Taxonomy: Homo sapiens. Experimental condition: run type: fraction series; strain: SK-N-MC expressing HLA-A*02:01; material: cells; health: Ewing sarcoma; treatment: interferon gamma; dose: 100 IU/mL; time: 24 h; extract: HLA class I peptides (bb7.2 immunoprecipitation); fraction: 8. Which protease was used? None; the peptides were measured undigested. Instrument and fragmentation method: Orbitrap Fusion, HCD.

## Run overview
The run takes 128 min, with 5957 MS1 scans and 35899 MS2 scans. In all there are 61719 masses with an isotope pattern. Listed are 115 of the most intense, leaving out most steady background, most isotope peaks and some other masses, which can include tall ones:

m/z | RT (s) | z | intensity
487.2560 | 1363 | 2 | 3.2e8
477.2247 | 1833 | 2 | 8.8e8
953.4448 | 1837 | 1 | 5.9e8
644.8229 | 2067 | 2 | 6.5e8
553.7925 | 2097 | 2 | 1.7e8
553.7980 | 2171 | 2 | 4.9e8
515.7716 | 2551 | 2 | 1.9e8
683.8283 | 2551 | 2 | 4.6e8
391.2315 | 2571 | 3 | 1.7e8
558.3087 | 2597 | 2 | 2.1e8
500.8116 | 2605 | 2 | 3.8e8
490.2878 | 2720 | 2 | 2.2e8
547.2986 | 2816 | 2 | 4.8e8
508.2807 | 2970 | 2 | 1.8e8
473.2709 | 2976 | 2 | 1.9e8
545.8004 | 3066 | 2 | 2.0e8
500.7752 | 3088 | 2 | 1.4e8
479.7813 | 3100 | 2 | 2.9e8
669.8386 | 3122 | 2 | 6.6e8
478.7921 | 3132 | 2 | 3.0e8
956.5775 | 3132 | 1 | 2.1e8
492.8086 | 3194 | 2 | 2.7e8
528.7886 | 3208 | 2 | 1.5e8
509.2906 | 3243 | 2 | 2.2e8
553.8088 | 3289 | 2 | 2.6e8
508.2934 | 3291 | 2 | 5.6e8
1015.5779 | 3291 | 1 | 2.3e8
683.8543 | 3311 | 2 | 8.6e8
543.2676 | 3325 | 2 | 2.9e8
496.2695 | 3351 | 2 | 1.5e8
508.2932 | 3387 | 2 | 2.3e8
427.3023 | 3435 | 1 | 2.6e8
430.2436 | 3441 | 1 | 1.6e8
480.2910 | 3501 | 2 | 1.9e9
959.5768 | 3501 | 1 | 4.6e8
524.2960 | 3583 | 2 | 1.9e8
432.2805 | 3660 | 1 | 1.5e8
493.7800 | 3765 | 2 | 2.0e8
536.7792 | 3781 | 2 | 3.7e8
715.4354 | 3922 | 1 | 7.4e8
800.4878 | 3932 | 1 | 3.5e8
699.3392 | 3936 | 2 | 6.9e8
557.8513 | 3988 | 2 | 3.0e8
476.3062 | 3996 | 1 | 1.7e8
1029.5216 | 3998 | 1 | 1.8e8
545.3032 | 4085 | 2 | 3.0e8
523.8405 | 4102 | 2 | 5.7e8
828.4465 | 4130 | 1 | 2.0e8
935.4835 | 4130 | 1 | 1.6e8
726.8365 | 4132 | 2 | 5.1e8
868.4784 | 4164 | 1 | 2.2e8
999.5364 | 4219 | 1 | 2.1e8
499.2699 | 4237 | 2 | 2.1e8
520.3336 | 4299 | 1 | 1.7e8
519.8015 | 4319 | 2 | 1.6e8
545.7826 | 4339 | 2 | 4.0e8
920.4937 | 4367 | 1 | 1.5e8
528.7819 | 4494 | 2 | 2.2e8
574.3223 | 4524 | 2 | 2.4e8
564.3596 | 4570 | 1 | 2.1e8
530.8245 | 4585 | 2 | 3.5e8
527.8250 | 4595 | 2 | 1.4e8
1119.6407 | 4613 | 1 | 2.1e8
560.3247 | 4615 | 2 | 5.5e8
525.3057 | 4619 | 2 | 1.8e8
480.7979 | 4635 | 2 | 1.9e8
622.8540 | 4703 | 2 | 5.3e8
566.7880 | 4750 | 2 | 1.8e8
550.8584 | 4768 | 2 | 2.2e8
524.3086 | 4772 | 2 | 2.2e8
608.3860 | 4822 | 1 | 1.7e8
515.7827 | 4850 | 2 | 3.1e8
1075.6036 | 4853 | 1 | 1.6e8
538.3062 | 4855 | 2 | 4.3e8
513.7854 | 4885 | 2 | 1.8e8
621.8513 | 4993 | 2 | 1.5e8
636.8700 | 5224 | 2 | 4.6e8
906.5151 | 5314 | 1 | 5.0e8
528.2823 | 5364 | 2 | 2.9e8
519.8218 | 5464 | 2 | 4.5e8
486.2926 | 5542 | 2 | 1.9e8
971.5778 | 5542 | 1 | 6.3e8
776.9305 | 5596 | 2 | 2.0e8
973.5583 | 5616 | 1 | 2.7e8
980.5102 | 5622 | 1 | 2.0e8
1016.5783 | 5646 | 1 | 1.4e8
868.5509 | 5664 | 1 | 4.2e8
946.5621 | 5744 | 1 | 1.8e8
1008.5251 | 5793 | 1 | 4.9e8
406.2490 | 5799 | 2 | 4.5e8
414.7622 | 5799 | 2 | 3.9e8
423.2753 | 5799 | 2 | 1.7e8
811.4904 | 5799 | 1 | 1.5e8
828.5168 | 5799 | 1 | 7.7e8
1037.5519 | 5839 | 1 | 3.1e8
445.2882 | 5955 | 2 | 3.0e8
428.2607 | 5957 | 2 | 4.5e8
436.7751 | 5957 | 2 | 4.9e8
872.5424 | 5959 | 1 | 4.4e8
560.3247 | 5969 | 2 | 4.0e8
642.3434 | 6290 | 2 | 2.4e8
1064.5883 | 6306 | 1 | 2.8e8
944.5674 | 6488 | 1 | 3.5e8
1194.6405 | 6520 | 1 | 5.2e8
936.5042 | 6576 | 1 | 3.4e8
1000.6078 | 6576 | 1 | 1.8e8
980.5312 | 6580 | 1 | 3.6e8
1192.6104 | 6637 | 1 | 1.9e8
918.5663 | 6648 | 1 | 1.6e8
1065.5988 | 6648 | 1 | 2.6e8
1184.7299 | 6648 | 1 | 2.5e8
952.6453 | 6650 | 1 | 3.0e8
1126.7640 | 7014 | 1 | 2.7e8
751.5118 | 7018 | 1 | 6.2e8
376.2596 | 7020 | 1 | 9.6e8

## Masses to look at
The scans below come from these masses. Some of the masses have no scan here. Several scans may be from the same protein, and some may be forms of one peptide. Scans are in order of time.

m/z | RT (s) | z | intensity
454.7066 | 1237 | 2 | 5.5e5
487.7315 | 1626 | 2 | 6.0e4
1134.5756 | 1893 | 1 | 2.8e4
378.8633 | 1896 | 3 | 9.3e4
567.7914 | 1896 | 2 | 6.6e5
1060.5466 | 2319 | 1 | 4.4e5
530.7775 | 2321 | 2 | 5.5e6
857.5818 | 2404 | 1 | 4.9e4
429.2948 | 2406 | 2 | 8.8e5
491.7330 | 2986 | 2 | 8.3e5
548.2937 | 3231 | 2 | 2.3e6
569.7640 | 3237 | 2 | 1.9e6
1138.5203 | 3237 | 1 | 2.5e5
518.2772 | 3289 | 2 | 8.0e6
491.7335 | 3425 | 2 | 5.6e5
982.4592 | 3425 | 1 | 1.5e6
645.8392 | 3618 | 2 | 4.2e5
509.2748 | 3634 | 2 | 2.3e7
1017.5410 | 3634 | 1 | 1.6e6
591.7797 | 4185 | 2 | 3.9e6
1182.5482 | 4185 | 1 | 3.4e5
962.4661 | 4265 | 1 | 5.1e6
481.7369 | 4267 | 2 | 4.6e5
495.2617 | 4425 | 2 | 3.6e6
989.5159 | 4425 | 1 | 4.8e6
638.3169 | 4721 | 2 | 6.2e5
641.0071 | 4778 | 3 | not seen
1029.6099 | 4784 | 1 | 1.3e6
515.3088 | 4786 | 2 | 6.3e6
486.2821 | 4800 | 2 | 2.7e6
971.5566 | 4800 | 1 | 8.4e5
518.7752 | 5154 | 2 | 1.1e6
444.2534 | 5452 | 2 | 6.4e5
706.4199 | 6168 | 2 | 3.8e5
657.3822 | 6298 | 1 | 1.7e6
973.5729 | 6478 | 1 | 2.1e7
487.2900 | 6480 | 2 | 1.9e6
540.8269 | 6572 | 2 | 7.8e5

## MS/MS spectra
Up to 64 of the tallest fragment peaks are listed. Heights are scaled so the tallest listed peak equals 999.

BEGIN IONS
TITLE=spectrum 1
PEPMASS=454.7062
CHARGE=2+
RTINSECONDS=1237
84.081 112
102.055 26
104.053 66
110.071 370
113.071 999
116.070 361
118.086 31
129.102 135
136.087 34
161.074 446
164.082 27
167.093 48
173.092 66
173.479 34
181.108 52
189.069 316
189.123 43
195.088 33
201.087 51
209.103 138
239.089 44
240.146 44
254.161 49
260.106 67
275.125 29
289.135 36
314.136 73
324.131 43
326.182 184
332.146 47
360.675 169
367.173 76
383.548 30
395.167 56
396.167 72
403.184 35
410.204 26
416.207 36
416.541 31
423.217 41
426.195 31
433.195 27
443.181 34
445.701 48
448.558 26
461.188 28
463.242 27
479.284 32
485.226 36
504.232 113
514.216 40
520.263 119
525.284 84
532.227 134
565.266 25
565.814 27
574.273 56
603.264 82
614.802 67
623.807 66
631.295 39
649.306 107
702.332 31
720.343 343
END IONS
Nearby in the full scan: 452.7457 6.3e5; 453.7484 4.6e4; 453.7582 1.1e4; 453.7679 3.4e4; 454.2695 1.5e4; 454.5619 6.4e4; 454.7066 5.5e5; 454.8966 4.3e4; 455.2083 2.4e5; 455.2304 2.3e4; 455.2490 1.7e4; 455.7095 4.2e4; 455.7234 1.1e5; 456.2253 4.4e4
Assignment: GMAEGHHAV (high)
Peak labels: 102.06 -> immonium E, 104.05 -> immonium M, 110.07 -> immonium H, 118.09 -> y1, 161.07 -> a2, 167.09 -> internal GH-28, 173.09 -> internal AE-28, 181.11 -> internal HA-28, 189.07 -> b2, 189.12 -> y2, 195.09 -> internal GH, 201.09 -> internal AE, 209.10 -> internal HA, 260.11 -> b3, 275.13 -> internal HH, 324.13 -> internal EGH, 326.18 -> y3, 332.15 -> internal GHH, 360.68 -> y7(2+), 395.17 -> internal AEGH, 396.17 -> b8(2+), 403.18 -> internal GHHA, 426.20 -> y8(2+), 445.70 -> p-18(2+), 461.19 -> internal EGHH, 463.24 -> y4, 520.26 -> y5, 631.30 -> y6-18, 649.31 -> y6, 702.33 -> y7-18, 720.34 -> y7

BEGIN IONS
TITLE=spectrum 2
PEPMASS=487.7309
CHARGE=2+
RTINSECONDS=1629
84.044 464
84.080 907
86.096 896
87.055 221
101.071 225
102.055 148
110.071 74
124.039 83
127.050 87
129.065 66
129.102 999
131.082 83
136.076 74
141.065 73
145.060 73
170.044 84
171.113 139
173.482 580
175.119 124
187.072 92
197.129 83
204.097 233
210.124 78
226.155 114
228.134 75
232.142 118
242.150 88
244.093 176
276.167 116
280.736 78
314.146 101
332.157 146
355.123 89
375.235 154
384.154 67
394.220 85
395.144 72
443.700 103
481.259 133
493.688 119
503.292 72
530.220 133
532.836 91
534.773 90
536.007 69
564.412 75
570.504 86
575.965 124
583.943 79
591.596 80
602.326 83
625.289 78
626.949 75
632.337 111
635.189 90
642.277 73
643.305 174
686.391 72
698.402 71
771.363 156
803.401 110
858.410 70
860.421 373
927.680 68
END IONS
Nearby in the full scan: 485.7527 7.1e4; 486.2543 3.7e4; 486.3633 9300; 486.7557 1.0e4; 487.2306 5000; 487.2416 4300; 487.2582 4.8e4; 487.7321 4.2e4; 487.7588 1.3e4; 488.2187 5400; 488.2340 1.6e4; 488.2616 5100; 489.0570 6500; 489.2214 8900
Assignment: no peptide assigned

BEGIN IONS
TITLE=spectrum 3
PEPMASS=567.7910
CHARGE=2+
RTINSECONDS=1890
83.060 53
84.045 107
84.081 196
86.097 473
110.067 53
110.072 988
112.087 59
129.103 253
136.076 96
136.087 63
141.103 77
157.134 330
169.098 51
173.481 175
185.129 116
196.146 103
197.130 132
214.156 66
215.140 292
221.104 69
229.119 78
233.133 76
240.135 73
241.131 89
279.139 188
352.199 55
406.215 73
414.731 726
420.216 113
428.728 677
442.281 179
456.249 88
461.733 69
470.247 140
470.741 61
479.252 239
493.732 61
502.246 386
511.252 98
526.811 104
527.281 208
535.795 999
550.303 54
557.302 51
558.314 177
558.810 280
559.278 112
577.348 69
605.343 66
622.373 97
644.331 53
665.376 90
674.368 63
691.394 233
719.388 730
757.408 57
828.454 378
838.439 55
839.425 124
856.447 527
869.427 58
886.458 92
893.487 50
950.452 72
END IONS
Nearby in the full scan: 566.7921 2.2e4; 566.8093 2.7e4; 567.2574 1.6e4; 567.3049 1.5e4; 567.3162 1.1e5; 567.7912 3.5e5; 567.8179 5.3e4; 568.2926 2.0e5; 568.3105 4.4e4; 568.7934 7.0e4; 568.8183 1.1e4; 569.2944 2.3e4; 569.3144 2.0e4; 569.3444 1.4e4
Assignment: ALTRYNHM[Oxidation]L (high)
Peak labels: 86.10 -> immonium L/I, 110.07 -> immonium H, 112.09 -> immonium R-17, 136.08 -> immonium Y, 157.13 -> a2, 185.13 -> b2, 215.14 -> y2-64, 279.14 -> y2, 352.20 -> y3-64, 420.22 -> b7-17(2+), 428.73 -> b7(2+), 442.28 -> b4, 493.73 -> b8-17(2+), 502.25 -> b8(2+), 535.80 -> p-64(2+), 559.28 -> p-17(2+), 577.35 -> a5, 605.34 -> b5, 691.39 -> a6, 719.39 -> b6, 828.45 -> a7, 838.44 -> b7-18, 839.43 -> b7-17, 856.45 -> b7, 886.46 -> y7-64, 950.45 -> y7

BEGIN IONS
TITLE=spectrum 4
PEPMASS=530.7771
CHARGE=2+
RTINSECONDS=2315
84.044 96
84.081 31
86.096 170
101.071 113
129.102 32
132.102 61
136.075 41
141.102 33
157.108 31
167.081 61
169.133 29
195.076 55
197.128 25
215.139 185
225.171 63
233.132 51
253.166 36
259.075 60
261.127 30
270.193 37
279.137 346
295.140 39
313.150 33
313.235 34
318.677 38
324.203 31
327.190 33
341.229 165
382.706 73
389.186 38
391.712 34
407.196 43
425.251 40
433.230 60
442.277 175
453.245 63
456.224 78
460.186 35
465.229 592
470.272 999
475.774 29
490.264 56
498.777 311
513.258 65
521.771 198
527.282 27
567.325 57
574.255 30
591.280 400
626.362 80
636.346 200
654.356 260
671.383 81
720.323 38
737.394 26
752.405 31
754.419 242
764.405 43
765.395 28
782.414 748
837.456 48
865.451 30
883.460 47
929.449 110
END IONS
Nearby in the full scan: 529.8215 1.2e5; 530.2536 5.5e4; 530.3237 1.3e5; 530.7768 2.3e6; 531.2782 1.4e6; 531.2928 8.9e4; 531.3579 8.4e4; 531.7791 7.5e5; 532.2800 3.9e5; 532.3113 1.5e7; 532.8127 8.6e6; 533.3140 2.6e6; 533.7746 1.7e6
Assignment: RLAEPSQM[Oxidation]L (high)
Peak labels: 84.04 -> immonium E-18, 86.10 -> immonium L/I, 101.07 -> immonium Q, 132.10 -> y1, 215.14 -> y2-64, 253.17 -> b2-17, 261.13 -> y2-18, 270.19 -> b2, 279.14 -> y2, 295.14 -> internal PSQ-18, 313.15 -> internal PSQ, 313.24 -> a3, 318.68 -> b6-18(2+), 324.20 -> b3-17, 341.23 -> b3, 382.71 -> b7-18(2+), 389.19 -> y3-18, 391.71 -> b7(2+), 407.20 -> y3, 442.28 -> a4, 453.25 -> b4-17, 456.22 -> b8-18(2+), 460.19 -> internal PSQM[Oxidation], 465.23 -> b8(2+), 470.27 -> b4, 498.78 -> p-64(2+), 521.77 -> p-18(2+), 527.28 -> y5-64, 567.33 -> b5, 574.26 -> y5-17, 591.28 -> y5, 626.36 -> a6, 636.35 -> b6-18, 654.36 -> b6, 720.32 -> y6, 754.42 -> a7, 764.41 -> b7-18, 765.40 -> b7-17, 782.41 -> b7, 865.45 -> b8-64, 929.45 -> b8

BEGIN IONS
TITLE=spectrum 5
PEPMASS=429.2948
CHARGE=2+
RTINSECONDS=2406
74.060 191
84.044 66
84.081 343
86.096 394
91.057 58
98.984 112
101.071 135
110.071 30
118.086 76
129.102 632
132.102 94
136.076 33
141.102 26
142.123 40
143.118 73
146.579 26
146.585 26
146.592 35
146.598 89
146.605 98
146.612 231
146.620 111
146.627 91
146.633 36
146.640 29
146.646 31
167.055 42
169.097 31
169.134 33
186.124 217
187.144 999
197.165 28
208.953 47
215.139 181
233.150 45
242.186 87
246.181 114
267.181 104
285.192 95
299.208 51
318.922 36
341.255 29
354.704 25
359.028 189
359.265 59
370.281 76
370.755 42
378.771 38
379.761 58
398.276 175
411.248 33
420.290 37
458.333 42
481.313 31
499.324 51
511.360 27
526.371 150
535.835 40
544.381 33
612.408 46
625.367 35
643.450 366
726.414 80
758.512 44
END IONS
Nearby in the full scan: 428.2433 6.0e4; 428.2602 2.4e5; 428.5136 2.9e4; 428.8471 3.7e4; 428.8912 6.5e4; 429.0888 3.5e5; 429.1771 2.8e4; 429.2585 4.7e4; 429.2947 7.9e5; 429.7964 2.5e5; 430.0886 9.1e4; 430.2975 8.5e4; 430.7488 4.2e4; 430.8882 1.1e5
Assignment: TLGKVLKV (high)
Peak labels: 74.06 -> a1, 84.08 -> immonium K-17, 86.10 -> immonium L/I, 118.09 -> y1, 187.14 -> a2, 215.14 -> b2, 246.18 -> y2, 285.19 -> internal GKV, 299.21 -> internal LGK, 341.26 -> y3-18, 359.27 -> y3, 370.76 -> b7(2+), 378.77 -> y7(2+), 398.28 -> internal LGKV, 420.29 -> p-18(2+), 458.33 -> y4, 481.31 -> b5-18, 499.32 -> b5, 612.41 -> b6, 643.45 -> y6

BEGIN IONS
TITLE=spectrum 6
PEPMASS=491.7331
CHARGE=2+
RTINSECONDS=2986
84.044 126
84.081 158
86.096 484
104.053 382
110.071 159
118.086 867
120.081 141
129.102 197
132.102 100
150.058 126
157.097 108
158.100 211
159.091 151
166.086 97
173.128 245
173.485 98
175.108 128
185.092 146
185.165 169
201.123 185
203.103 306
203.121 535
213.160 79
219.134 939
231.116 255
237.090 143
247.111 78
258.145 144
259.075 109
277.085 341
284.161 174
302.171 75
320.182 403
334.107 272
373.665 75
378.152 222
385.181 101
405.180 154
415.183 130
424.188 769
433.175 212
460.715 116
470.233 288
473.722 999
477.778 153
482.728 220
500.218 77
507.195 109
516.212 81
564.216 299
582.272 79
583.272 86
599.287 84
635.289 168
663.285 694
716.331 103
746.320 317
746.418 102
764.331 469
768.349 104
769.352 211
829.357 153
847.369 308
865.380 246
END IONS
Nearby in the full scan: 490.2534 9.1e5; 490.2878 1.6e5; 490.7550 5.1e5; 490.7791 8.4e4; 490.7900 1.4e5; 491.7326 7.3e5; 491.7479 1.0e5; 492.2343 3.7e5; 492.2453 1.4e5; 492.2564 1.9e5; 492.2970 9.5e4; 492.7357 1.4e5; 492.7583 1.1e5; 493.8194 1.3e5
Assignment: MVM[Oxidation]EGVTTV (medium); else M[Oxidation]VMEGVTTV (very low)
Peak labels (first sequence): 84.04 -> immonium E-18, 104.05 -> immonium M, 118.09 -> y1, 129.10 -> internal GV-28, 157.10 -> internal GV, 175.11 -> internal TT-28, 185.09 -> internal TT-18, 201.12 -> y2-18, 203.10 -> internal TT, 203.12 -> a2, 219.13 -> y2, 231.12 -> b2, 247.11 -> internal VM[Oxidation], 258.15 -> internal GVT, 259.08 -> internal M[Oxidation]E-18, 277.09 -> internal M[Oxidation]E, 302.17 -> y3-18, 320.18 -> y3, 334.11 -> internal M[Oxidation]EG, 378.15 -> b3, 433.18 -> internal VM[Oxidation]EG, 482.73 -> p-18(2+), 500.22 -> b5-64, 507.20 -> b4, 564.22 -> b5, 599.29 -> b6-64, 635.29 -> a6, 663.29 -> b6, 746.32 -> b7-18, 764.33 -> b7, 847.37 -> b8-18, 865.38 -> b8

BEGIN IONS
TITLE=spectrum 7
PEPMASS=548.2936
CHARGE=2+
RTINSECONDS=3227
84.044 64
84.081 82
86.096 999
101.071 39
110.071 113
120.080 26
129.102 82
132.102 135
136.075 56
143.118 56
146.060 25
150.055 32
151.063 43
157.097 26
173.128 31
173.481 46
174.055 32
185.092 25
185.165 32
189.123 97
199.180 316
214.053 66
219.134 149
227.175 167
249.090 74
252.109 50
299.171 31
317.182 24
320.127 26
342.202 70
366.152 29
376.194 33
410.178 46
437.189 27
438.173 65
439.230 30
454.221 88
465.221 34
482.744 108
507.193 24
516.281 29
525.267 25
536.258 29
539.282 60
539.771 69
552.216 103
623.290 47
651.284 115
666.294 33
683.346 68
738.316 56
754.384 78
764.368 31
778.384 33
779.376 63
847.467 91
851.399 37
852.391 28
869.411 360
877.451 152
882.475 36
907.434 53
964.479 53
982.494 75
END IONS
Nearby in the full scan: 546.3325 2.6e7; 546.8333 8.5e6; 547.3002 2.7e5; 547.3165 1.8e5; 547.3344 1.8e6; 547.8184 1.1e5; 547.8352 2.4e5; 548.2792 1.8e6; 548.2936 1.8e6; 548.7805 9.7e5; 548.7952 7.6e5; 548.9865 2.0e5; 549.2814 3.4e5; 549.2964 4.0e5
Assignment: LLDEMKFSL (fairly high)
Peak labels: 84.04 -> immonium E-18, 84.08 -> immonium K-17, 86.10 -> immonium L/I, 120.08 -> immonium F, 132.10 -> y1, 199.18 -> a2, 219.13 -> y2, 227.18 -> b2, 342.20 -> b3, 439.23 -> b7(2+), 482.74 -> b8(2+), 536.26 -> internal EMKF, 539.28 -> p-18(2+), 539.77 -> p-17(2+), 754.38 -> y6, 851.40 -> y7-18, 852.39 -> y7-17, 869.41 -> y7, 877.45 -> b7, 964.48 -> b8, 982.49 -> y8

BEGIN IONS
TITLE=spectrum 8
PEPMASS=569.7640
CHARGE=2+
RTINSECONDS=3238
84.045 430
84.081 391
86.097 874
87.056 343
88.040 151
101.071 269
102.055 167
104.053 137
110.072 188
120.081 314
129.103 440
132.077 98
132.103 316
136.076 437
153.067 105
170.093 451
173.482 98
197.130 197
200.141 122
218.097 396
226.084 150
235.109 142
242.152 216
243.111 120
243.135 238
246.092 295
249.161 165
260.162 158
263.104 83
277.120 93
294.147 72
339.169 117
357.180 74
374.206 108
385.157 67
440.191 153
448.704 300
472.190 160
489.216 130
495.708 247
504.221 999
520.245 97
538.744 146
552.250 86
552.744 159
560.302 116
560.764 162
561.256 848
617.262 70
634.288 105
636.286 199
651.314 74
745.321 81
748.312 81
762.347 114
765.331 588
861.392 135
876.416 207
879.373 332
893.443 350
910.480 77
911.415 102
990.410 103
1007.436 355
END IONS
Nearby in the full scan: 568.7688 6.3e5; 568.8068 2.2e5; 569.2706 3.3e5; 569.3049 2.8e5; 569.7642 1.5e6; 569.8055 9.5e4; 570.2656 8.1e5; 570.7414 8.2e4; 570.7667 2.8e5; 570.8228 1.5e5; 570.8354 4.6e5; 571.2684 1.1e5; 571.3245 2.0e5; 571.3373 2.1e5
Assignment: NMKDFENQI (high)
Peak labels: 84.05 -> immonium E-18, 84.08 -> immonium K-17, 86.10 -> immonium L/I, 87.06 -> a1, 88.04 -> immonium D, 101.07 -> immonium Q, 102.06 -> immonium E, 104.05 -> immonium M, 120.08 -> immonium F, 132.10 -> y1, 218.10 -> a2, 235.11 -> internal DF-28, 242.15 -> y2-18, 243.11 -> internal NQ, 243.14 -> y2-17, 246.09 -> b2, 260.16 -> y2, 263.10 -> internal DF, 277.12 -> internal FE, 357.18 -> y3-17, 374.21 -> y3, 440.19 -> b7(2+), 472.19 -> b4-17, 489.22 -> b4, 495.71 -> b8-17(2+), 504.22 -> b8(2+), 520.25 -> internal KDFE, 560.76 -> p-18(2+), 561.26 -> p-17(2+), 636.29 -> b5, 765.33 -> b6, 876.42 -> y7-17, 879.37 -> b7, 893.44 -> y7, 990.41 -> b8-17, 1007.44 -> b8

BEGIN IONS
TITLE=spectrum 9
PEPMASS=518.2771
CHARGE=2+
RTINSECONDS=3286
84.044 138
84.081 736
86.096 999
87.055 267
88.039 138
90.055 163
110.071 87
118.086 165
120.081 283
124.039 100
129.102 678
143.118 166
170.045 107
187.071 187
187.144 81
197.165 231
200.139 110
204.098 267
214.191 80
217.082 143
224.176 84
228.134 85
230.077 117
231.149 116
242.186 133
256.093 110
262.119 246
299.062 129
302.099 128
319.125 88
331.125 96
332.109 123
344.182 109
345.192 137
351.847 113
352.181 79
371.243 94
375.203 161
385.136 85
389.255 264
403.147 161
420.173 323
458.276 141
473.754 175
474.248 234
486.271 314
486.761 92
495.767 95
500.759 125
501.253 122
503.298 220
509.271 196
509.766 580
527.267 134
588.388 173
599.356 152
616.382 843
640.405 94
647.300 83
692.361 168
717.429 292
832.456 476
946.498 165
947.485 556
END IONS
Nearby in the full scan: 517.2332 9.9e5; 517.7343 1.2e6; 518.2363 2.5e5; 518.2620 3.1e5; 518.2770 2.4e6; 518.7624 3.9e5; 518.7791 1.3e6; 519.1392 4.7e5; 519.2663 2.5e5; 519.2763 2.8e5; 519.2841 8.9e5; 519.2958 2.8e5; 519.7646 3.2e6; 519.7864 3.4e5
Assignment: KIFNITDNA (high)
Peak labels: 84.08 -> immonium K-17, 86.10 -> immonium L/I, 87.06 -> immonium N, 88.04 -> immonium D, 90.06 -> y1, 120.08 -> immonium F, 187.07 -> y2-17, 200.14 -> internal NI-28, 204.10 -> y2, 214.19 -> a2, 217.08 -> internal TD, 224.18 -> b2-18, 228.13 -> internal NI, 230.08 -> internal DN, 242.19 -> b2, 262.12 -> internal FN, 302.10 -> y3-17, 319.13 -> y3, 331.13 -> internal TDN, 371.24 -> b3-18, 375.20 -> internal IFN, 389.26 -> b3, 403.15 -> y4-17, 420.17 -> y4, 473.75 -> b8(2+), 486.27 -> b4-17, 503.30 -> b4, 509.27 -> p-18(2+), 509.77 -> p-17(2+), 588.39 -> a5, 599.36 -> b5-17, 616.38 -> b5, 647.30 -> y6, 717.43 -> b6, 832.46 -> b7, 946.50 -> b8

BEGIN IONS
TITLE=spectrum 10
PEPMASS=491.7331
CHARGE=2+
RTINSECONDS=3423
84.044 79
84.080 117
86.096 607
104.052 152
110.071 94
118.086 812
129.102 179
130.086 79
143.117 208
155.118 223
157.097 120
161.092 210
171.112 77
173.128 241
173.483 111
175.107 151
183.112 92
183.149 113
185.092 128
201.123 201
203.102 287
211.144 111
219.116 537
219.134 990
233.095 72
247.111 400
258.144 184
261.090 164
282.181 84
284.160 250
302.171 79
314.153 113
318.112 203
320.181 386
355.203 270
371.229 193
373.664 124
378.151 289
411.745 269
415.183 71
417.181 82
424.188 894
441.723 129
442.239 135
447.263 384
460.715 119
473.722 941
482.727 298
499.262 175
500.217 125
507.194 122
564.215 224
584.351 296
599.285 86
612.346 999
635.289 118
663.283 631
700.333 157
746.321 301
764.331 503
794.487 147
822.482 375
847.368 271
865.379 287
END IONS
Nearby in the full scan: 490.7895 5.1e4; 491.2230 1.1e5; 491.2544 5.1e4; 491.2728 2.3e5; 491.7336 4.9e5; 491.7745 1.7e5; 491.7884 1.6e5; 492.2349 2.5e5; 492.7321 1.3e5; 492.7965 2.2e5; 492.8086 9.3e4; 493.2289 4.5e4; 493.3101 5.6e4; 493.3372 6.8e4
Assignment: M[Oxidation]VMEGVTTV (fairly high)
Peak labels: 84.04 -> immonium E-18, 104.05 -> immonium M, 118.09 -> y1, 183.11 -> b2-64, 201.12 -> y2-18, 219.12 -> a2, 219.13 -> y2, 247.11 -> b2, 258.14 -> internal GVT, 302.17 -> y3-18, 314.15 -> b3-64, 318.11 -> internal MEG, 320.18 -> y3, 378.15 -> b3, 417.18 -> internal VMEG, 482.73 -> p-18(2+), 500.22 -> b5-64, 507.19 -> b4, 564.22 -> b5, 599.29 -> b6-64, 635.29 -> a6, 663.28 -> b6, 700.33 -> b7-64, 746.32 -> b7-18, 764.33 -> b7, 847.37 -> b8-18, 865.38 -> b8

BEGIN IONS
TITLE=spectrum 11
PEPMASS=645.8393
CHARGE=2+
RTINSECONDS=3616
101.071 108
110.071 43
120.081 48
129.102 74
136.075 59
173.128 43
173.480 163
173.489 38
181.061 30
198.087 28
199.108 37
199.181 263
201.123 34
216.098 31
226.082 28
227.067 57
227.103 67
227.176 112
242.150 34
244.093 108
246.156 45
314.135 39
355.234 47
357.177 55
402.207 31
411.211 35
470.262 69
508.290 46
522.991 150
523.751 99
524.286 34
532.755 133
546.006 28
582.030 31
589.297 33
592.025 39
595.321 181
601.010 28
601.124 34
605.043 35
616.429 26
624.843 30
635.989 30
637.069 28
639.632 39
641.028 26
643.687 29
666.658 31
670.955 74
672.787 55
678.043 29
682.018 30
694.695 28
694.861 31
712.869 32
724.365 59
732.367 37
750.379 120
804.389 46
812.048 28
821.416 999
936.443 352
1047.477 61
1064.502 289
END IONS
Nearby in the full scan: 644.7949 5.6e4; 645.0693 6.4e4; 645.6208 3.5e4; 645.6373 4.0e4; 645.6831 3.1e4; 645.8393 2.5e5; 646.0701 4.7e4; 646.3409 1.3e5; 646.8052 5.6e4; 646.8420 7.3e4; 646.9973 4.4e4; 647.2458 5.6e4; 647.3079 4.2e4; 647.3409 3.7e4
Assignment: LLQDPESYVRA (high)
Peak labels: 101.07 -> immonium Q, 136.08 -> immonium Y, 199.11 -> internal PE-28, 199.18 -> a2, 216.10 -> internal QD-28, 227.10 -> internal PE, 227.18 -> b2, 242.15 -> internal LQ, 244.09 -> internal QD, 246.16 -> y2, 314.14 -> internal PES, 355.23 -> b3, 357.18 -> internal LQD, 402.21 -> y7-18(2+), 411.21 -> y7(2+), 470.26 -> b4, 508.29 -> y4, 523.75 -> y9-18(2+), 532.76 -> y9(2+), 589.30 -> y10(2+), 595.32 -> y5, 724.37 -> y6, 732.37 -> internal PESYVR, 804.39 -> y7-17, 821.42 -> y7, 936.44 -> y8, 1047.48 -> y9-17, 1064.50 -> y9

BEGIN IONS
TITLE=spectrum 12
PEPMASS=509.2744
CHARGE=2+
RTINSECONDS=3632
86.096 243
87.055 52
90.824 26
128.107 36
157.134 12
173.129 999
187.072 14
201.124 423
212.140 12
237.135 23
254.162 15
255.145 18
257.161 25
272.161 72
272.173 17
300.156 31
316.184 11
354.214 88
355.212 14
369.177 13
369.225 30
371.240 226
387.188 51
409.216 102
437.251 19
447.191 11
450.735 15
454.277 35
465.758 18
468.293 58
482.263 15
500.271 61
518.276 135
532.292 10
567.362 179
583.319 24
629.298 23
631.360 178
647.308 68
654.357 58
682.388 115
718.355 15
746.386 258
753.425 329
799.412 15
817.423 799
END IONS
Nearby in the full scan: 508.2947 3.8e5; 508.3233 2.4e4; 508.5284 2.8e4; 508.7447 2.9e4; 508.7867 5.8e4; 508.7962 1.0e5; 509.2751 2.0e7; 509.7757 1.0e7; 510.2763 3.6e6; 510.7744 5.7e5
Assignment: SLADLM[Oxidation]PRV (high)
Peak labels: 86.10 -> immonium L/I, 173.13 -> a2, 187.07 -> internal AD, 201.12 -> b2, 254.16 -> internal PR, 257.16 -> y2-17, 272.16 -> b3, 300.16 -> internal LAD, 316.18 -> y5(2+), 354.21 -> y3-17, 369.18 -> b4-18, 371.24 -> y3, 387.19 -> b4, 409.22 -> y7(2+), 447.19 -> internal ADLM[Oxidation], 450.74 -> b8(2+), 454.28 -> y4-64, 465.76 -> y8(2+), 482.26 -> b5-18, 500.27 -> b5, 518.28 -> y4, 567.36 -> y5-64, 629.30 -> b6-18, 631.36 -> y5, 647.31 -> b6, 682.39 -> y6-64, 746.39 -> y6, 753.43 -> y7-64, 799.41 -> y7-18, 817.42 -> y7

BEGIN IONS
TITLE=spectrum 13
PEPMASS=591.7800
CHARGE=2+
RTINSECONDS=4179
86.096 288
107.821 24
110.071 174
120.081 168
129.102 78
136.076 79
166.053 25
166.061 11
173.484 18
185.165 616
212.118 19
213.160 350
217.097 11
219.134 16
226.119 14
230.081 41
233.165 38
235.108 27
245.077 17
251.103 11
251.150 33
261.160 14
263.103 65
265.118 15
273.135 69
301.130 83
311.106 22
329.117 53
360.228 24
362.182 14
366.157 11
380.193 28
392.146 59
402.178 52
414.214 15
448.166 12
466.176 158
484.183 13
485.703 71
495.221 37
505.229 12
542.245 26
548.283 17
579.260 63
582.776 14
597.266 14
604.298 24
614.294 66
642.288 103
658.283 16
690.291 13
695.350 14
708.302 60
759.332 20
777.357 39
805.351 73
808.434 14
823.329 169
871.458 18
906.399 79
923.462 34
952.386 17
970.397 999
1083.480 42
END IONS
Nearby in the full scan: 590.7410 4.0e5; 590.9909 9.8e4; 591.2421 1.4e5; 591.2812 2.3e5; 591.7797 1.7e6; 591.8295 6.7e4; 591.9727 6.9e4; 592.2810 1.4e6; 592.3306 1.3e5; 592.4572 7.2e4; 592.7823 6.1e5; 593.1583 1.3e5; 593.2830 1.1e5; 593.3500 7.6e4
Assignment: VIFDEIHYM[Oxidation] (high)
Peak labels: 86.10 -> immonium L/I, 110.07 -> immonium H, 120.08 -> immonium F, 136.08 -> immonium Y, 166.05 -> y1, 185.17 -> a2, 213.16 -> b2, 233.17 -> internal IF-28, 235.11 -> internal FD-28, 245.08 -> internal DE, 251.15 -> internal IH, 261.16 -> internal IF, 263.10 -> internal FD, 265.12 -> y2-64, 273.14 -> internal HY-28, 301.13 -> internal HY, 311.11 -> y2-18, 329.12 -> y2, 360.23 -> b3, 362.18 -> internal EIH-18, 380.19 -> internal EIH, 392.15 -> internal FDE, 402.18 -> y3-64, 414.21 -> internal IHY, 448.17 -> y3-18, 466.18 -> y3, 485.70 -> y7(2+), 495.22 -> internal DEIH, 505.23 -> internal IFDE, 542.25 -> y8(2+), 579.26 -> y4, 582.78 -> p-18(2+), 604.30 -> b5, 690.29 -> y5-18, 708.30 -> y5, 759.33 -> y6-64, 823.33 -> y6, 906.40 -> y7-64, 952.39 -> y7-18, 970.40 -> y7, 1083.48 -> y8
Likely interfering peptide: RVYEFLDKL [z=2] - 548.28 -> b4, 695.35 -> b5, 808.43 -> b6, 923.46 -> b7

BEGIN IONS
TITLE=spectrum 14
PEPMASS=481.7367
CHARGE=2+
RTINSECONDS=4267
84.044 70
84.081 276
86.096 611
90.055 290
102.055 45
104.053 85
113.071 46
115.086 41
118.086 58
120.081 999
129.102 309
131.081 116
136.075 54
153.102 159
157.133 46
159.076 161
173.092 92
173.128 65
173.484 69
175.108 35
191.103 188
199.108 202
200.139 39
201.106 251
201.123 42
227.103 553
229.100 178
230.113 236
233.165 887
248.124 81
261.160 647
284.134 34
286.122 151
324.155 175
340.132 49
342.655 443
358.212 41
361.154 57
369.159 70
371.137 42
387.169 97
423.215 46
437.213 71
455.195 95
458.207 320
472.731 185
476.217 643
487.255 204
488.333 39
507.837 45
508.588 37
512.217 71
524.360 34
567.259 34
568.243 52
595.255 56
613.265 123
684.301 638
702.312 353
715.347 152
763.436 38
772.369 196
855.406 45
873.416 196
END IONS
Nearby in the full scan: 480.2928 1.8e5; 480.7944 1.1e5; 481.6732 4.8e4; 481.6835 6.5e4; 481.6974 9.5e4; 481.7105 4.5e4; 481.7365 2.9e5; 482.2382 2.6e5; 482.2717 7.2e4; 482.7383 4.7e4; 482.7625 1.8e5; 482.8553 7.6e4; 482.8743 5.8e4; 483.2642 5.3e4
Assignment: FLPEPMGTA (high)
Peak labels: 84.04 -> immonium E-18, 86.10 -> immonium L/I, 90.06 -> y1, 102.06 -> immonium E, 104.05 -> immonium M, 120.08 -> immonium F, 131.08 -> internal GT-28, 159.08 -> internal GT, 173.09 -> y2-18, 191.10 -> y2, 199.11 -> internal PE-28, 201.11 -> internal PM-28, 227.10 -> internal PE, 229.10 -> internal PM, 230.11 -> y3-18, 233.17 -> a2, 248.12 -> y3, 261.16 -> b2, 286.12 -> internal PMG, 324.16 -> internal PEP, 358.21 -> b3, 361.15 -> y4-18, 387.17 -> internal PMGT, 455.20 -> internal PEPM, 458.21 -> y5-18, 472.73 -> p-18(2+), 476.22 -> y5, 487.26 -> b4, 512.22 -> internal PEPMG, 613.27 -> internal PEPMGT, 684.30 -> y7-18, 702.31 -> y7, 715.35 -> b6, 772.37 -> b7, 855.41 -> b8-18, 873.42 -> b8

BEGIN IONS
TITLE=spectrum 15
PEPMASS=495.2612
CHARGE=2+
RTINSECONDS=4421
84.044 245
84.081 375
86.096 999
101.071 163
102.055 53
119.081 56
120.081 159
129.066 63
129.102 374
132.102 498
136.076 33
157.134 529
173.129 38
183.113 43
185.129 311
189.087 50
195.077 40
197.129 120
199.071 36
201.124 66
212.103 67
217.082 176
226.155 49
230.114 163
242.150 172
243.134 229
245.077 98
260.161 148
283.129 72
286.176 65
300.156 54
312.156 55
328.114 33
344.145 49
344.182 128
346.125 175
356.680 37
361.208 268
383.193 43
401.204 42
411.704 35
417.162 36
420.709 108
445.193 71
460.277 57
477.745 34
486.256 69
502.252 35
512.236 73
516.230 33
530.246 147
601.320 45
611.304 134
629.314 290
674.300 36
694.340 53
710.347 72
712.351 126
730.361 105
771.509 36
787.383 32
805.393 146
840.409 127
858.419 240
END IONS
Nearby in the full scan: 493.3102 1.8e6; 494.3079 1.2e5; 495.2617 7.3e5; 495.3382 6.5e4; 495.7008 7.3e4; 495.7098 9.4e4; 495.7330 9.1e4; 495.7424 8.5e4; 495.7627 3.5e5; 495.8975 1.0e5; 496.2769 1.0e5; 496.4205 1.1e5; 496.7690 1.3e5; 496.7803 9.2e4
Assignment: ALTDEVTQL (high)
Peak labels: 84.04 -> immonium E-18, 86.10 -> immonium L/I, 101.07 -> immonium Q, 102.06 -> immonium E, 132.10 -> y1, 157.13 -> a2, 173.13 -> internal VT-28, 183.11 -> internal VT-18, 185.13 -> b2, 189.09 -> internal TD-28, 199.07 -> internal TD-18, 201.12 -> internal VT, 212.10 -> internal TQ-18, 217.08 -> internal TD, 230.11 -> internal TQ, 242.15 -> y2-18, 243.13 -> y2-17, 245.08 -> internal DE, 260.16 -> y2, 286.18 -> b3, 328.11 -> internal TDE-18, 344.15 -> internal DEV, 344.18 -> y3-17, 346.13 -> internal TDE, 361.21 -> y3, 383.19 -> b4-18, 401.20 -> b4, 445.19 -> internal TDEV, 460.28 -> y4, 486.26 -> p-18(2+), 502.25 -> a5, 512.24 -> b5-18, 530.25 -> b5, 601.32 -> a6, 611.30 -> b6-18, 629.31 -> b6, 712.35 -> b7-18, 730.36 -> b7, 787.38 -> y7-18, 805.39 -> y7, 840.41 -> b8-18, 858.42 -> b8

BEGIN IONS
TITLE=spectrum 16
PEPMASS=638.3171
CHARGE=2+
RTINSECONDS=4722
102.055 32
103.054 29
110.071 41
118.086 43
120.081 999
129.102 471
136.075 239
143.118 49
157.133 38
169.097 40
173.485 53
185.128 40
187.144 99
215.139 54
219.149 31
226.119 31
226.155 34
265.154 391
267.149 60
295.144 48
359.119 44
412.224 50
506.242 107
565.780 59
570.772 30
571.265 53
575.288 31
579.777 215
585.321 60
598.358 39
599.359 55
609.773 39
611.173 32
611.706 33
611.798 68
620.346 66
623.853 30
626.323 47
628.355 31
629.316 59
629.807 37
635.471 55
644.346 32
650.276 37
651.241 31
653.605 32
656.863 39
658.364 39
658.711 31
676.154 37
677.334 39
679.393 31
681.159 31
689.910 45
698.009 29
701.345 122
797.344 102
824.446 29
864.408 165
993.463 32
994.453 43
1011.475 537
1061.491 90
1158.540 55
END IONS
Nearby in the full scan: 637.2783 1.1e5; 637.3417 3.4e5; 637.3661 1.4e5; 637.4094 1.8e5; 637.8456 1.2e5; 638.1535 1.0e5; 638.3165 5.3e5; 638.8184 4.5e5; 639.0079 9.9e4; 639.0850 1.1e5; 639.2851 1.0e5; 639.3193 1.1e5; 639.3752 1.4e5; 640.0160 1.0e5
Assignment: TLKDNEYFFV (high)
Peak labels: 102.06 -> immonium E, 118.09 -> y1, 120.08 -> immonium F, 136.08 -> immonium Y, 187.14 -> a2, 215.14 -> b2, 265.15 -> y2, 267.15 -> internal FF-28, 295.14 -> internal FF, 359.12 -> internal DNE, 412.22 -> y3, 506.24 -> b8(2+), 570.77 -> b9-18(2+), 571.27 -> b9-17(2+), 575.29 -> y4, 579.78 -> b9(2+), 629.32 -> p-18(2+), 629.81 -> p-17(2+), 701.35 -> b6, 864.41 -> b7, 993.46 -> b8-18, 994.45 -> b8-17, 1011.48 -> b8, 1061.49 -> y8, 1158.54 -> b9

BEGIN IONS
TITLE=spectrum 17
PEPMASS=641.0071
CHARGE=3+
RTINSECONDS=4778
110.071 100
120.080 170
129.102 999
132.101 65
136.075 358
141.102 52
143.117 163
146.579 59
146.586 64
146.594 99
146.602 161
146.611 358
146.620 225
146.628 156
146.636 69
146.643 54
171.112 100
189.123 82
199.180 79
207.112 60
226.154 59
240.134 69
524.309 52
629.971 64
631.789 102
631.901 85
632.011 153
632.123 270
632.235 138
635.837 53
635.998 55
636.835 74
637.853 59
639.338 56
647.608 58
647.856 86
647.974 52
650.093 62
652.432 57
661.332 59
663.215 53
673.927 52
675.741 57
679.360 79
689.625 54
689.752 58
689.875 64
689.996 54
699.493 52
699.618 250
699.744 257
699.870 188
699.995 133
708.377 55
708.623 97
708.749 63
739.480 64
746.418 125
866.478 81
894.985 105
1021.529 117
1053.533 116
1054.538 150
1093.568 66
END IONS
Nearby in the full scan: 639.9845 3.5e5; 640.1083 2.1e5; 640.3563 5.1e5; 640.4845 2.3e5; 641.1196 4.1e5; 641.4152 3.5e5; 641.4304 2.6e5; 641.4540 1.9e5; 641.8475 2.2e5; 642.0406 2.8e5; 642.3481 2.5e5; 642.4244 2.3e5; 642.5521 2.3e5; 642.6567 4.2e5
Assignment: no peptide assigned

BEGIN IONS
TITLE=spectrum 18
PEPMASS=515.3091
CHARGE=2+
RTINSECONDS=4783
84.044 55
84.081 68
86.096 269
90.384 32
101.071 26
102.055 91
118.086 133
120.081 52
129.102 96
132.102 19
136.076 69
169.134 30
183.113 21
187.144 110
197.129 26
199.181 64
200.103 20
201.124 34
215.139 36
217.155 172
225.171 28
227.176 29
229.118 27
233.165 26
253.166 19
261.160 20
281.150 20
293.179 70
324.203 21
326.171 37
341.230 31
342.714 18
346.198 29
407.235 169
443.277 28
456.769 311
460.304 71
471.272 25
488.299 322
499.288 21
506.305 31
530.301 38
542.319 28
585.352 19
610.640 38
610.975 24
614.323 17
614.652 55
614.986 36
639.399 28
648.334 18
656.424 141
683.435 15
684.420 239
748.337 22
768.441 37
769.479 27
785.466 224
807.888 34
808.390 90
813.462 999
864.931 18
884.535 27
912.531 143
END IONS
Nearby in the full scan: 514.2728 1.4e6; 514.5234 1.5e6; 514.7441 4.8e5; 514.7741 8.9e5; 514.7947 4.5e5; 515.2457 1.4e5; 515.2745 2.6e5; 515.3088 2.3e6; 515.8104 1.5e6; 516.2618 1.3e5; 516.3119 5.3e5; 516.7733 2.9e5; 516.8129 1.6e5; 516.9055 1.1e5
Assignment: RLAFPVEVV (high)
Peak labels: 84.04 -> immonium E-18, 86.10 -> immonium L/I, 102.06 -> immonium E, 118.09 -> y1, 120.08 -> immonium F, 169.13 -> internal PV-28, 197.13 -> internal PV, 201.12 -> internal VE-28, 217.16 -> y2, 229.12 -> internal VE, 253.17 -> b2-17, 293.18 -> b5(2+), 324.20 -> b3-17, 326.17 -> internal PVE, 341.23 -> b3, 342.71 -> b6(2+), 346.20 -> y3, 407.24 -> b7(2+), 456.77 -> b8(2+), 460.30 -> a4, 471.27 -> b4-17, 488.30 -> b4, 506.31 -> p-18(2+), 542.32 -> y5, 585.35 -> b5, 656.42 -> a6, 684.42 -> b6, 785.47 -> a7, 813.46 -> b7, 884.54 -> a8, 912.53 -> b8

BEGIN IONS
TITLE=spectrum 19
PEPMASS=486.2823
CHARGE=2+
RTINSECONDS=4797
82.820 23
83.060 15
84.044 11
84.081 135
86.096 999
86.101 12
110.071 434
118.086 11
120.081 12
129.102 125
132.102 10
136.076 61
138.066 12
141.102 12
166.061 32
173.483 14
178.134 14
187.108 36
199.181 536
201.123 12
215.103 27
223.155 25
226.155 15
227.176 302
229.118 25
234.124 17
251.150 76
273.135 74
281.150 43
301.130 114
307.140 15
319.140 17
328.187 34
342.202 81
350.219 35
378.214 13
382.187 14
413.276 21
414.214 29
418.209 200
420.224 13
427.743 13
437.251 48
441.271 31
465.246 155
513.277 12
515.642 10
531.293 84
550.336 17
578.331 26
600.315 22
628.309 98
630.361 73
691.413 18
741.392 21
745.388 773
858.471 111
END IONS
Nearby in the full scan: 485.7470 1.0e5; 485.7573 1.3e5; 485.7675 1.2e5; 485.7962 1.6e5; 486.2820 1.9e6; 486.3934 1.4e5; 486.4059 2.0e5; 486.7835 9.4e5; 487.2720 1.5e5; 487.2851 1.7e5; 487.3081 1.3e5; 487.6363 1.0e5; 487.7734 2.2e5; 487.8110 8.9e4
Assignment: LLDVIHYV (high)
Peak labels: 86.10 -> immonium L/I, 110.07 -> immonium H, 118.09 -> y1, 136.08 -> immonium Y, 187.11 -> internal DV-28, 199.18 -> a2, 201.12 -> internal LD-28, 215.10 -> internal DV, 223.16 -> internal IH-28, 227.18 -> b2, 229.12 -> internal LD, 251.15 -> internal IH, 273.14 -> internal HY-28, 281.15 -> y2, 301.13 -> internal HY, 328.19 -> internal LDV, 342.20 -> b3, 350.22 -> internal VIH, 413.28 -> a4, 414.21 -> internal IHY, 418.21 -> y3, 427.74 -> b7(2+), 441.27 -> b4, 465.25 -> internal DVIH, 531.29 -> y4, 630.36 -> y5, 691.41 -> b6, 745.39 -> y6, 858.47 -> y7

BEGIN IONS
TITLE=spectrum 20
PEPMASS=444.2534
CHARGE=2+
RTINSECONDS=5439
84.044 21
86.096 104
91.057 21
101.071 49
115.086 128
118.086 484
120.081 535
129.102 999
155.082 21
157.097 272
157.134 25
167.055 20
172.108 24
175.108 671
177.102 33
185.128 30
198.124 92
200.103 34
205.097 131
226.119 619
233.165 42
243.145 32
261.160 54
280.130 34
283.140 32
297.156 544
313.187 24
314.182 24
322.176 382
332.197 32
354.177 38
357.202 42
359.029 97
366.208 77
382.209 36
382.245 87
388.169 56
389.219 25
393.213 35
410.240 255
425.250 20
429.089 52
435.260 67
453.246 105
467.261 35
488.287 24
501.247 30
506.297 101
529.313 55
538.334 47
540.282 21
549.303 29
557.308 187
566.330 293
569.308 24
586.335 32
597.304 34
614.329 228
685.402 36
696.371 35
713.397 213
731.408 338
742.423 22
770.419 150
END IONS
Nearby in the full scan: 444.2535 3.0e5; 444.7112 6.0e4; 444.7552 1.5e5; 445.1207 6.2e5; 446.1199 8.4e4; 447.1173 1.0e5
Assignment: GVPQALFGV (high)
Peak labels: 84.04 -> immonium Q-17, 86.10 -> immonium L/I, 101.07 -> immonium Q, 118.09 -> y1, 120.08 -> immonium F, 129.10 -> a2, 157.10 -> b2, 157.13 -> internal AL-28, 172.11 -> internal QA-28, 175.11 -> y2, 177.10 -> internal FG-28, 185.13 -> internal AL, 198.12 -> internal PQ-28, 200.10 -> internal QA, 205.10 -> internal FG, 226.12 -> internal PQ, 233.17 -> internal LF-28, 261.16 -> internal LF, 297.16 -> internal PQA, 313.19 -> internal QAL, 322.18 -> y3, 332.20 -> internal ALF, 382.21 -> b4, 389.22 -> internal ALFG, 410.24 -> internal PQAL, 425.25 -> a5, 435.26 -> y4, 453.25 -> b5, 506.30 -> y5, 538.33 -> a6, 549.30 -> b6-17, 557.31 -> internal PQALF, 566.33 -> b6, 614.33 -> internal PQALFG, 685.40 -> a7, 696.37 -> b7-17, 713.40 -> b7, 731.41 -> y7, 742.42 -> a8, 770.42 -> b8

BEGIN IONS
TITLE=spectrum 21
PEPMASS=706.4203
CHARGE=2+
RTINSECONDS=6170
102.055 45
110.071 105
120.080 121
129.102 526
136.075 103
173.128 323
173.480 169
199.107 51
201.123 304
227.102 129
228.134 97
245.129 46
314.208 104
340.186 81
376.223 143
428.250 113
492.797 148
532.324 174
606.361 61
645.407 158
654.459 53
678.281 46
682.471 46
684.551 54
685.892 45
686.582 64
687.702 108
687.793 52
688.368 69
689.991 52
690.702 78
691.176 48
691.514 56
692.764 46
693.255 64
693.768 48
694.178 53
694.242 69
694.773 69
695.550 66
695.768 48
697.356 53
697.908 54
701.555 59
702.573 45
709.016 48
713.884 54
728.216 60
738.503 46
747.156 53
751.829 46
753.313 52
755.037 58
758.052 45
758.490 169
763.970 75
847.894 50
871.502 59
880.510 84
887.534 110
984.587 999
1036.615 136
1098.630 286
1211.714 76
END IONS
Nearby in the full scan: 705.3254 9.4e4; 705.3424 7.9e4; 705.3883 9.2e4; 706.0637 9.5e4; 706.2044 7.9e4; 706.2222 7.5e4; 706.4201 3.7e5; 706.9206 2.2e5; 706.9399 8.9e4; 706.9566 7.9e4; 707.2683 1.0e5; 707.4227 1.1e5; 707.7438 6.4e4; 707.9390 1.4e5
Assignment: SLLNPELIRPFI (high)
Peak labels: 102.06 -> immonium E, 120.08 -> immonium F, 173.13 -> a2, 199.11 -> internal PE-28, 201.12 -> b2, 227.10 -> internal PE, 228.13 -> internal LN, 245.13 -> internal PF, 314.21 -> b3, 340.19 -> internal PEL, 376.22 -> y3, 428.25 -> b4, 492.80 -> y8(2+), 532.32 -> y4, 606.36 -> y10(2+), 645.41 -> y5, 697.91 -> p-17(2+), 758.49 -> y6, 880.51 -> b8, 887.53 -> y7, 984.59 -> y8, 1036.62 -> b9, 1098.63 -> y9, 1211.71 -> y10

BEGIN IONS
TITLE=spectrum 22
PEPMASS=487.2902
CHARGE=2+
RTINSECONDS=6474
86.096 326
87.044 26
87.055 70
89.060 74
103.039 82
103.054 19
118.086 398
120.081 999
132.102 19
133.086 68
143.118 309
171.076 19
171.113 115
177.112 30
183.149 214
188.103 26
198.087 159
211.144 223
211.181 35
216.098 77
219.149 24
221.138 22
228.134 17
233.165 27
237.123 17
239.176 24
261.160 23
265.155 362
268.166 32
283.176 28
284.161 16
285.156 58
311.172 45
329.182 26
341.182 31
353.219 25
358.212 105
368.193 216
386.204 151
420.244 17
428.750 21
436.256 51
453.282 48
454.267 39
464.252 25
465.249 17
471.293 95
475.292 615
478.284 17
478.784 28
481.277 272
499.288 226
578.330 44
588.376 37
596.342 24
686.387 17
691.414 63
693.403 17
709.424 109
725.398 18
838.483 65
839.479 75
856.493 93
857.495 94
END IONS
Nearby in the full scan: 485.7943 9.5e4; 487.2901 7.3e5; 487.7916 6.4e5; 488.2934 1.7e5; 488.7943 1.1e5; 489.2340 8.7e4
Assignment: GLNTIPLFV (high)
Peak labels: 86.10 -> immonium L/I, 87.06 -> immonium N, 118.09 -> y1, 120.08 -> immonium F, 143.12 -> a2, 171.11 -> b2, 183.15 -> internal IP-28, 188.10 -> internal NT-28, 198.09 -> internal NT-18, 211.14 -> internal IP, 216.10 -> internal NT, 228.13 -> internal LN, 233.17 -> internal LF-28, 261.16 -> internal LF, 265.16 -> y2, 285.16 -> b3, 311.17 -> internal LNT-18, 329.18 -> internal LNT, 358.21 -> internal PLF, 368.19 -> b4-18, 386.20 -> b4, 471.29 -> a5, 475.29 -> y4, 478.28 -> p-18(2+), 481.28 -> b5-18, 499.29 -> b5, 578.33 -> b6-18, 588.38 -> y5, 596.34 -> b6, 691.41 -> b7-18, 709.42 -> b7, 838.48 -> b8-18, 856.49 -> b8, 857.50 -> b8 M+1

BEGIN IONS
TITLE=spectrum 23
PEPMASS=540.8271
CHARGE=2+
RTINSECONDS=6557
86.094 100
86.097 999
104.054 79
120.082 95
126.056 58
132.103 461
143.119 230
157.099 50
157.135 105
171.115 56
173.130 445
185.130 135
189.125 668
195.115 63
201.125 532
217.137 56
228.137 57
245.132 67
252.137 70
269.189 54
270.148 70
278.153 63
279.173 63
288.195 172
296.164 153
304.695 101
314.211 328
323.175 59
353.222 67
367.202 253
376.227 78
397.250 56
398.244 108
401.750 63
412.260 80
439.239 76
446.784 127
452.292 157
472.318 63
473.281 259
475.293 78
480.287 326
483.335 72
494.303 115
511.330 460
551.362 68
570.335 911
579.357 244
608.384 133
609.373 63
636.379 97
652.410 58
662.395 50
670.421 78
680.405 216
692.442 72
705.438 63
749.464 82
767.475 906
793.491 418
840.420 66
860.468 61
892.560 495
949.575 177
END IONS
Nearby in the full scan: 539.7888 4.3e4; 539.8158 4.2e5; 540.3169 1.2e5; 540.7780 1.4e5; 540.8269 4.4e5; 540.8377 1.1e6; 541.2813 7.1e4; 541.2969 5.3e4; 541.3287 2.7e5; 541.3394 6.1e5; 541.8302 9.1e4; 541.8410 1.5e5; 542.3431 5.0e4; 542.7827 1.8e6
Assignment: ALINVPPPFL (high)
Peak labels: 86.10 -> immonium L/I, 120.08 -> immonium F, 132.10 -> y1, 157.14 -> a2, 185.13 -> b2, 279.17 -> y2, 376.23 -> y3, 412.26 -> b4, 439.24 -> internal PPPF, 473.28 -> y4, 483.34 -> a5, 494.30 -> b5-17, 511.33 -> b5, 570.34 -> y5, 608.38 -> b6, 705.44 -> b7
Likely interfering peptide: SLLPPTALVGL [z=2] - 189.13 -> y2, 201.13 -> b2, 288.20 -> y3, 314.21 -> b3, 472.32 -> y5, 670.42 -> y7, 680.41 -> b7, 767.48 -> y8, 793.49 -> b8, 892.56 -> b9

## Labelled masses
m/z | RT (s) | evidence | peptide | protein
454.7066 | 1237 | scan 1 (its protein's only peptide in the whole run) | GMAEGHHAV | KANK1 (rests on one peptide)
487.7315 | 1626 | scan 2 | not assigned | -
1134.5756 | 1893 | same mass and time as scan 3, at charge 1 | ALTRYNHM[Oxidation]L | NCAPD2
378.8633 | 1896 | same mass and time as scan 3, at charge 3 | ALTRYNHM[Oxidation]L | NCAPD2
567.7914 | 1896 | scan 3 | ALTRYNHM[Oxidation]L | NCAPD2
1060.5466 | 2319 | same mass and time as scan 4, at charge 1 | RLAEPSQM[Oxidation]L | CTNNB1
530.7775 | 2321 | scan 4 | RLAEPSQM[Oxidation]L | CTNNB1
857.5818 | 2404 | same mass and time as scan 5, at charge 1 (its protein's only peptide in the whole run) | TLGKVLKV | MED27 (rests on one peptide)
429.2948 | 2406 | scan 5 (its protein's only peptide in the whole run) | TLGKVLKV | MED27 (rests on one peptide)
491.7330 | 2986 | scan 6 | MVM[Oxidation]EGVTTV (site uncertain) | IFT172
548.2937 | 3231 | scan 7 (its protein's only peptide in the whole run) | LLDEMKFSL | GRAMD1A (rests on one peptide)
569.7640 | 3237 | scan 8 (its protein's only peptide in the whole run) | NMKDFENQI | CDK5RAP2 (rests on one peptide)
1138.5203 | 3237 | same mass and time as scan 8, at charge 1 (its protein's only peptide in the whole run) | NMKDFENQI | CDK5RAP2 (rests on one peptide)
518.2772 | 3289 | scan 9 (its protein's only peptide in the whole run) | KIFNITDNA | MRPL3 (rests on one peptide)
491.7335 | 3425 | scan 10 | M[Oxidation]VMEGVTTV | IFT172
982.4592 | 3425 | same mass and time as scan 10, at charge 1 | M[Oxidation]VMEGVTTV | IFT172
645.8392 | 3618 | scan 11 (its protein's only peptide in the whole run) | LLQDPESYVRA | BRAT1 (rests on one peptide)
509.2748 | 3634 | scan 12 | SLADLM[Oxidation]PRV | MTREX
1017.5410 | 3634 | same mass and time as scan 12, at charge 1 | SLADLM[Oxidation]PRV | MTREX
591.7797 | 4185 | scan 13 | VIFDEIHYM[Oxidation] | MTREX
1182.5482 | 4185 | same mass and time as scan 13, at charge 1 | VIFDEIHYM[Oxidation] | MTREX
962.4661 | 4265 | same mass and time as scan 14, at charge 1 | FLPEPMGTA | BSG
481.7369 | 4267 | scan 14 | FLPEPMGTA | BSG
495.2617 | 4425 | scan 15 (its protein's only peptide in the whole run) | ALTDEVTQL | HAUS3 (rests on one peptide)
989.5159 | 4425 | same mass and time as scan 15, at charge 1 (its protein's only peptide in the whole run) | ALTDEVTQL | HAUS3 (rests on one peptide)
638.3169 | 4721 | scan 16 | TLKDNEYFFV | PTPN13
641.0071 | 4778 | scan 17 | not assigned | -
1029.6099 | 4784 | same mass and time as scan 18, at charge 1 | RLAFPVEVV | IFT172
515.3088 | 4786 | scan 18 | RLAFPVEVV | IFT172
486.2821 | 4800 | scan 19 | LLDVIHYV | PTPN13
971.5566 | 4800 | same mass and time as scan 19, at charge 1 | LLDVIHYV | PTPN13
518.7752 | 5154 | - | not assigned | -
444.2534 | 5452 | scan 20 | GVPQALFGV | NCAPD2
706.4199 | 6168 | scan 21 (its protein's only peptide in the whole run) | SLLNPELIRPFI | CDK20 (rests on one peptide)
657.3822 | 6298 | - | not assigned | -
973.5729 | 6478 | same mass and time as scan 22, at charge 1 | GLNTIPLFV | CTNNB1
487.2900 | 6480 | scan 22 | GLNTIPLFV | CTNNB1
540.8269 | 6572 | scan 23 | ALINVPPPFL | VARS1

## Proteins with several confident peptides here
- Scans 3 and 20: 2 peptides of Condensin complex subunit 1 (NCAPD2, Q15021). These scans cover residues 230-238 and 667-675 of its 1401 residues.
- Scans 4 and 22: 2 peptides of Catenin beta-1 (CTNNB1, P35222). These scans cover residues 124-132 and 592-600 of its 781 residues.
- Scans 6, 10 and 18: 2 peptides of Intraflagellar transport protein 172 homolog (IFT172, Q9UG01). These scans cover residues 580-588 and 846-854 of its 1749 residues.
- Scans 12 and 13: 2 peptides of Exosome RNA helicase MTR4 (MTREX, P42285). These scans cover residues 91-99 and 249-257 of its 1042 residues.
- Scans 16 and 19: 2 peptides of Tyrosine-protein phosphatase non-receptor type 13 (PTPN13, Q12923). These scans cover residues 617-626 and 1927-1934 of its 2485 residues.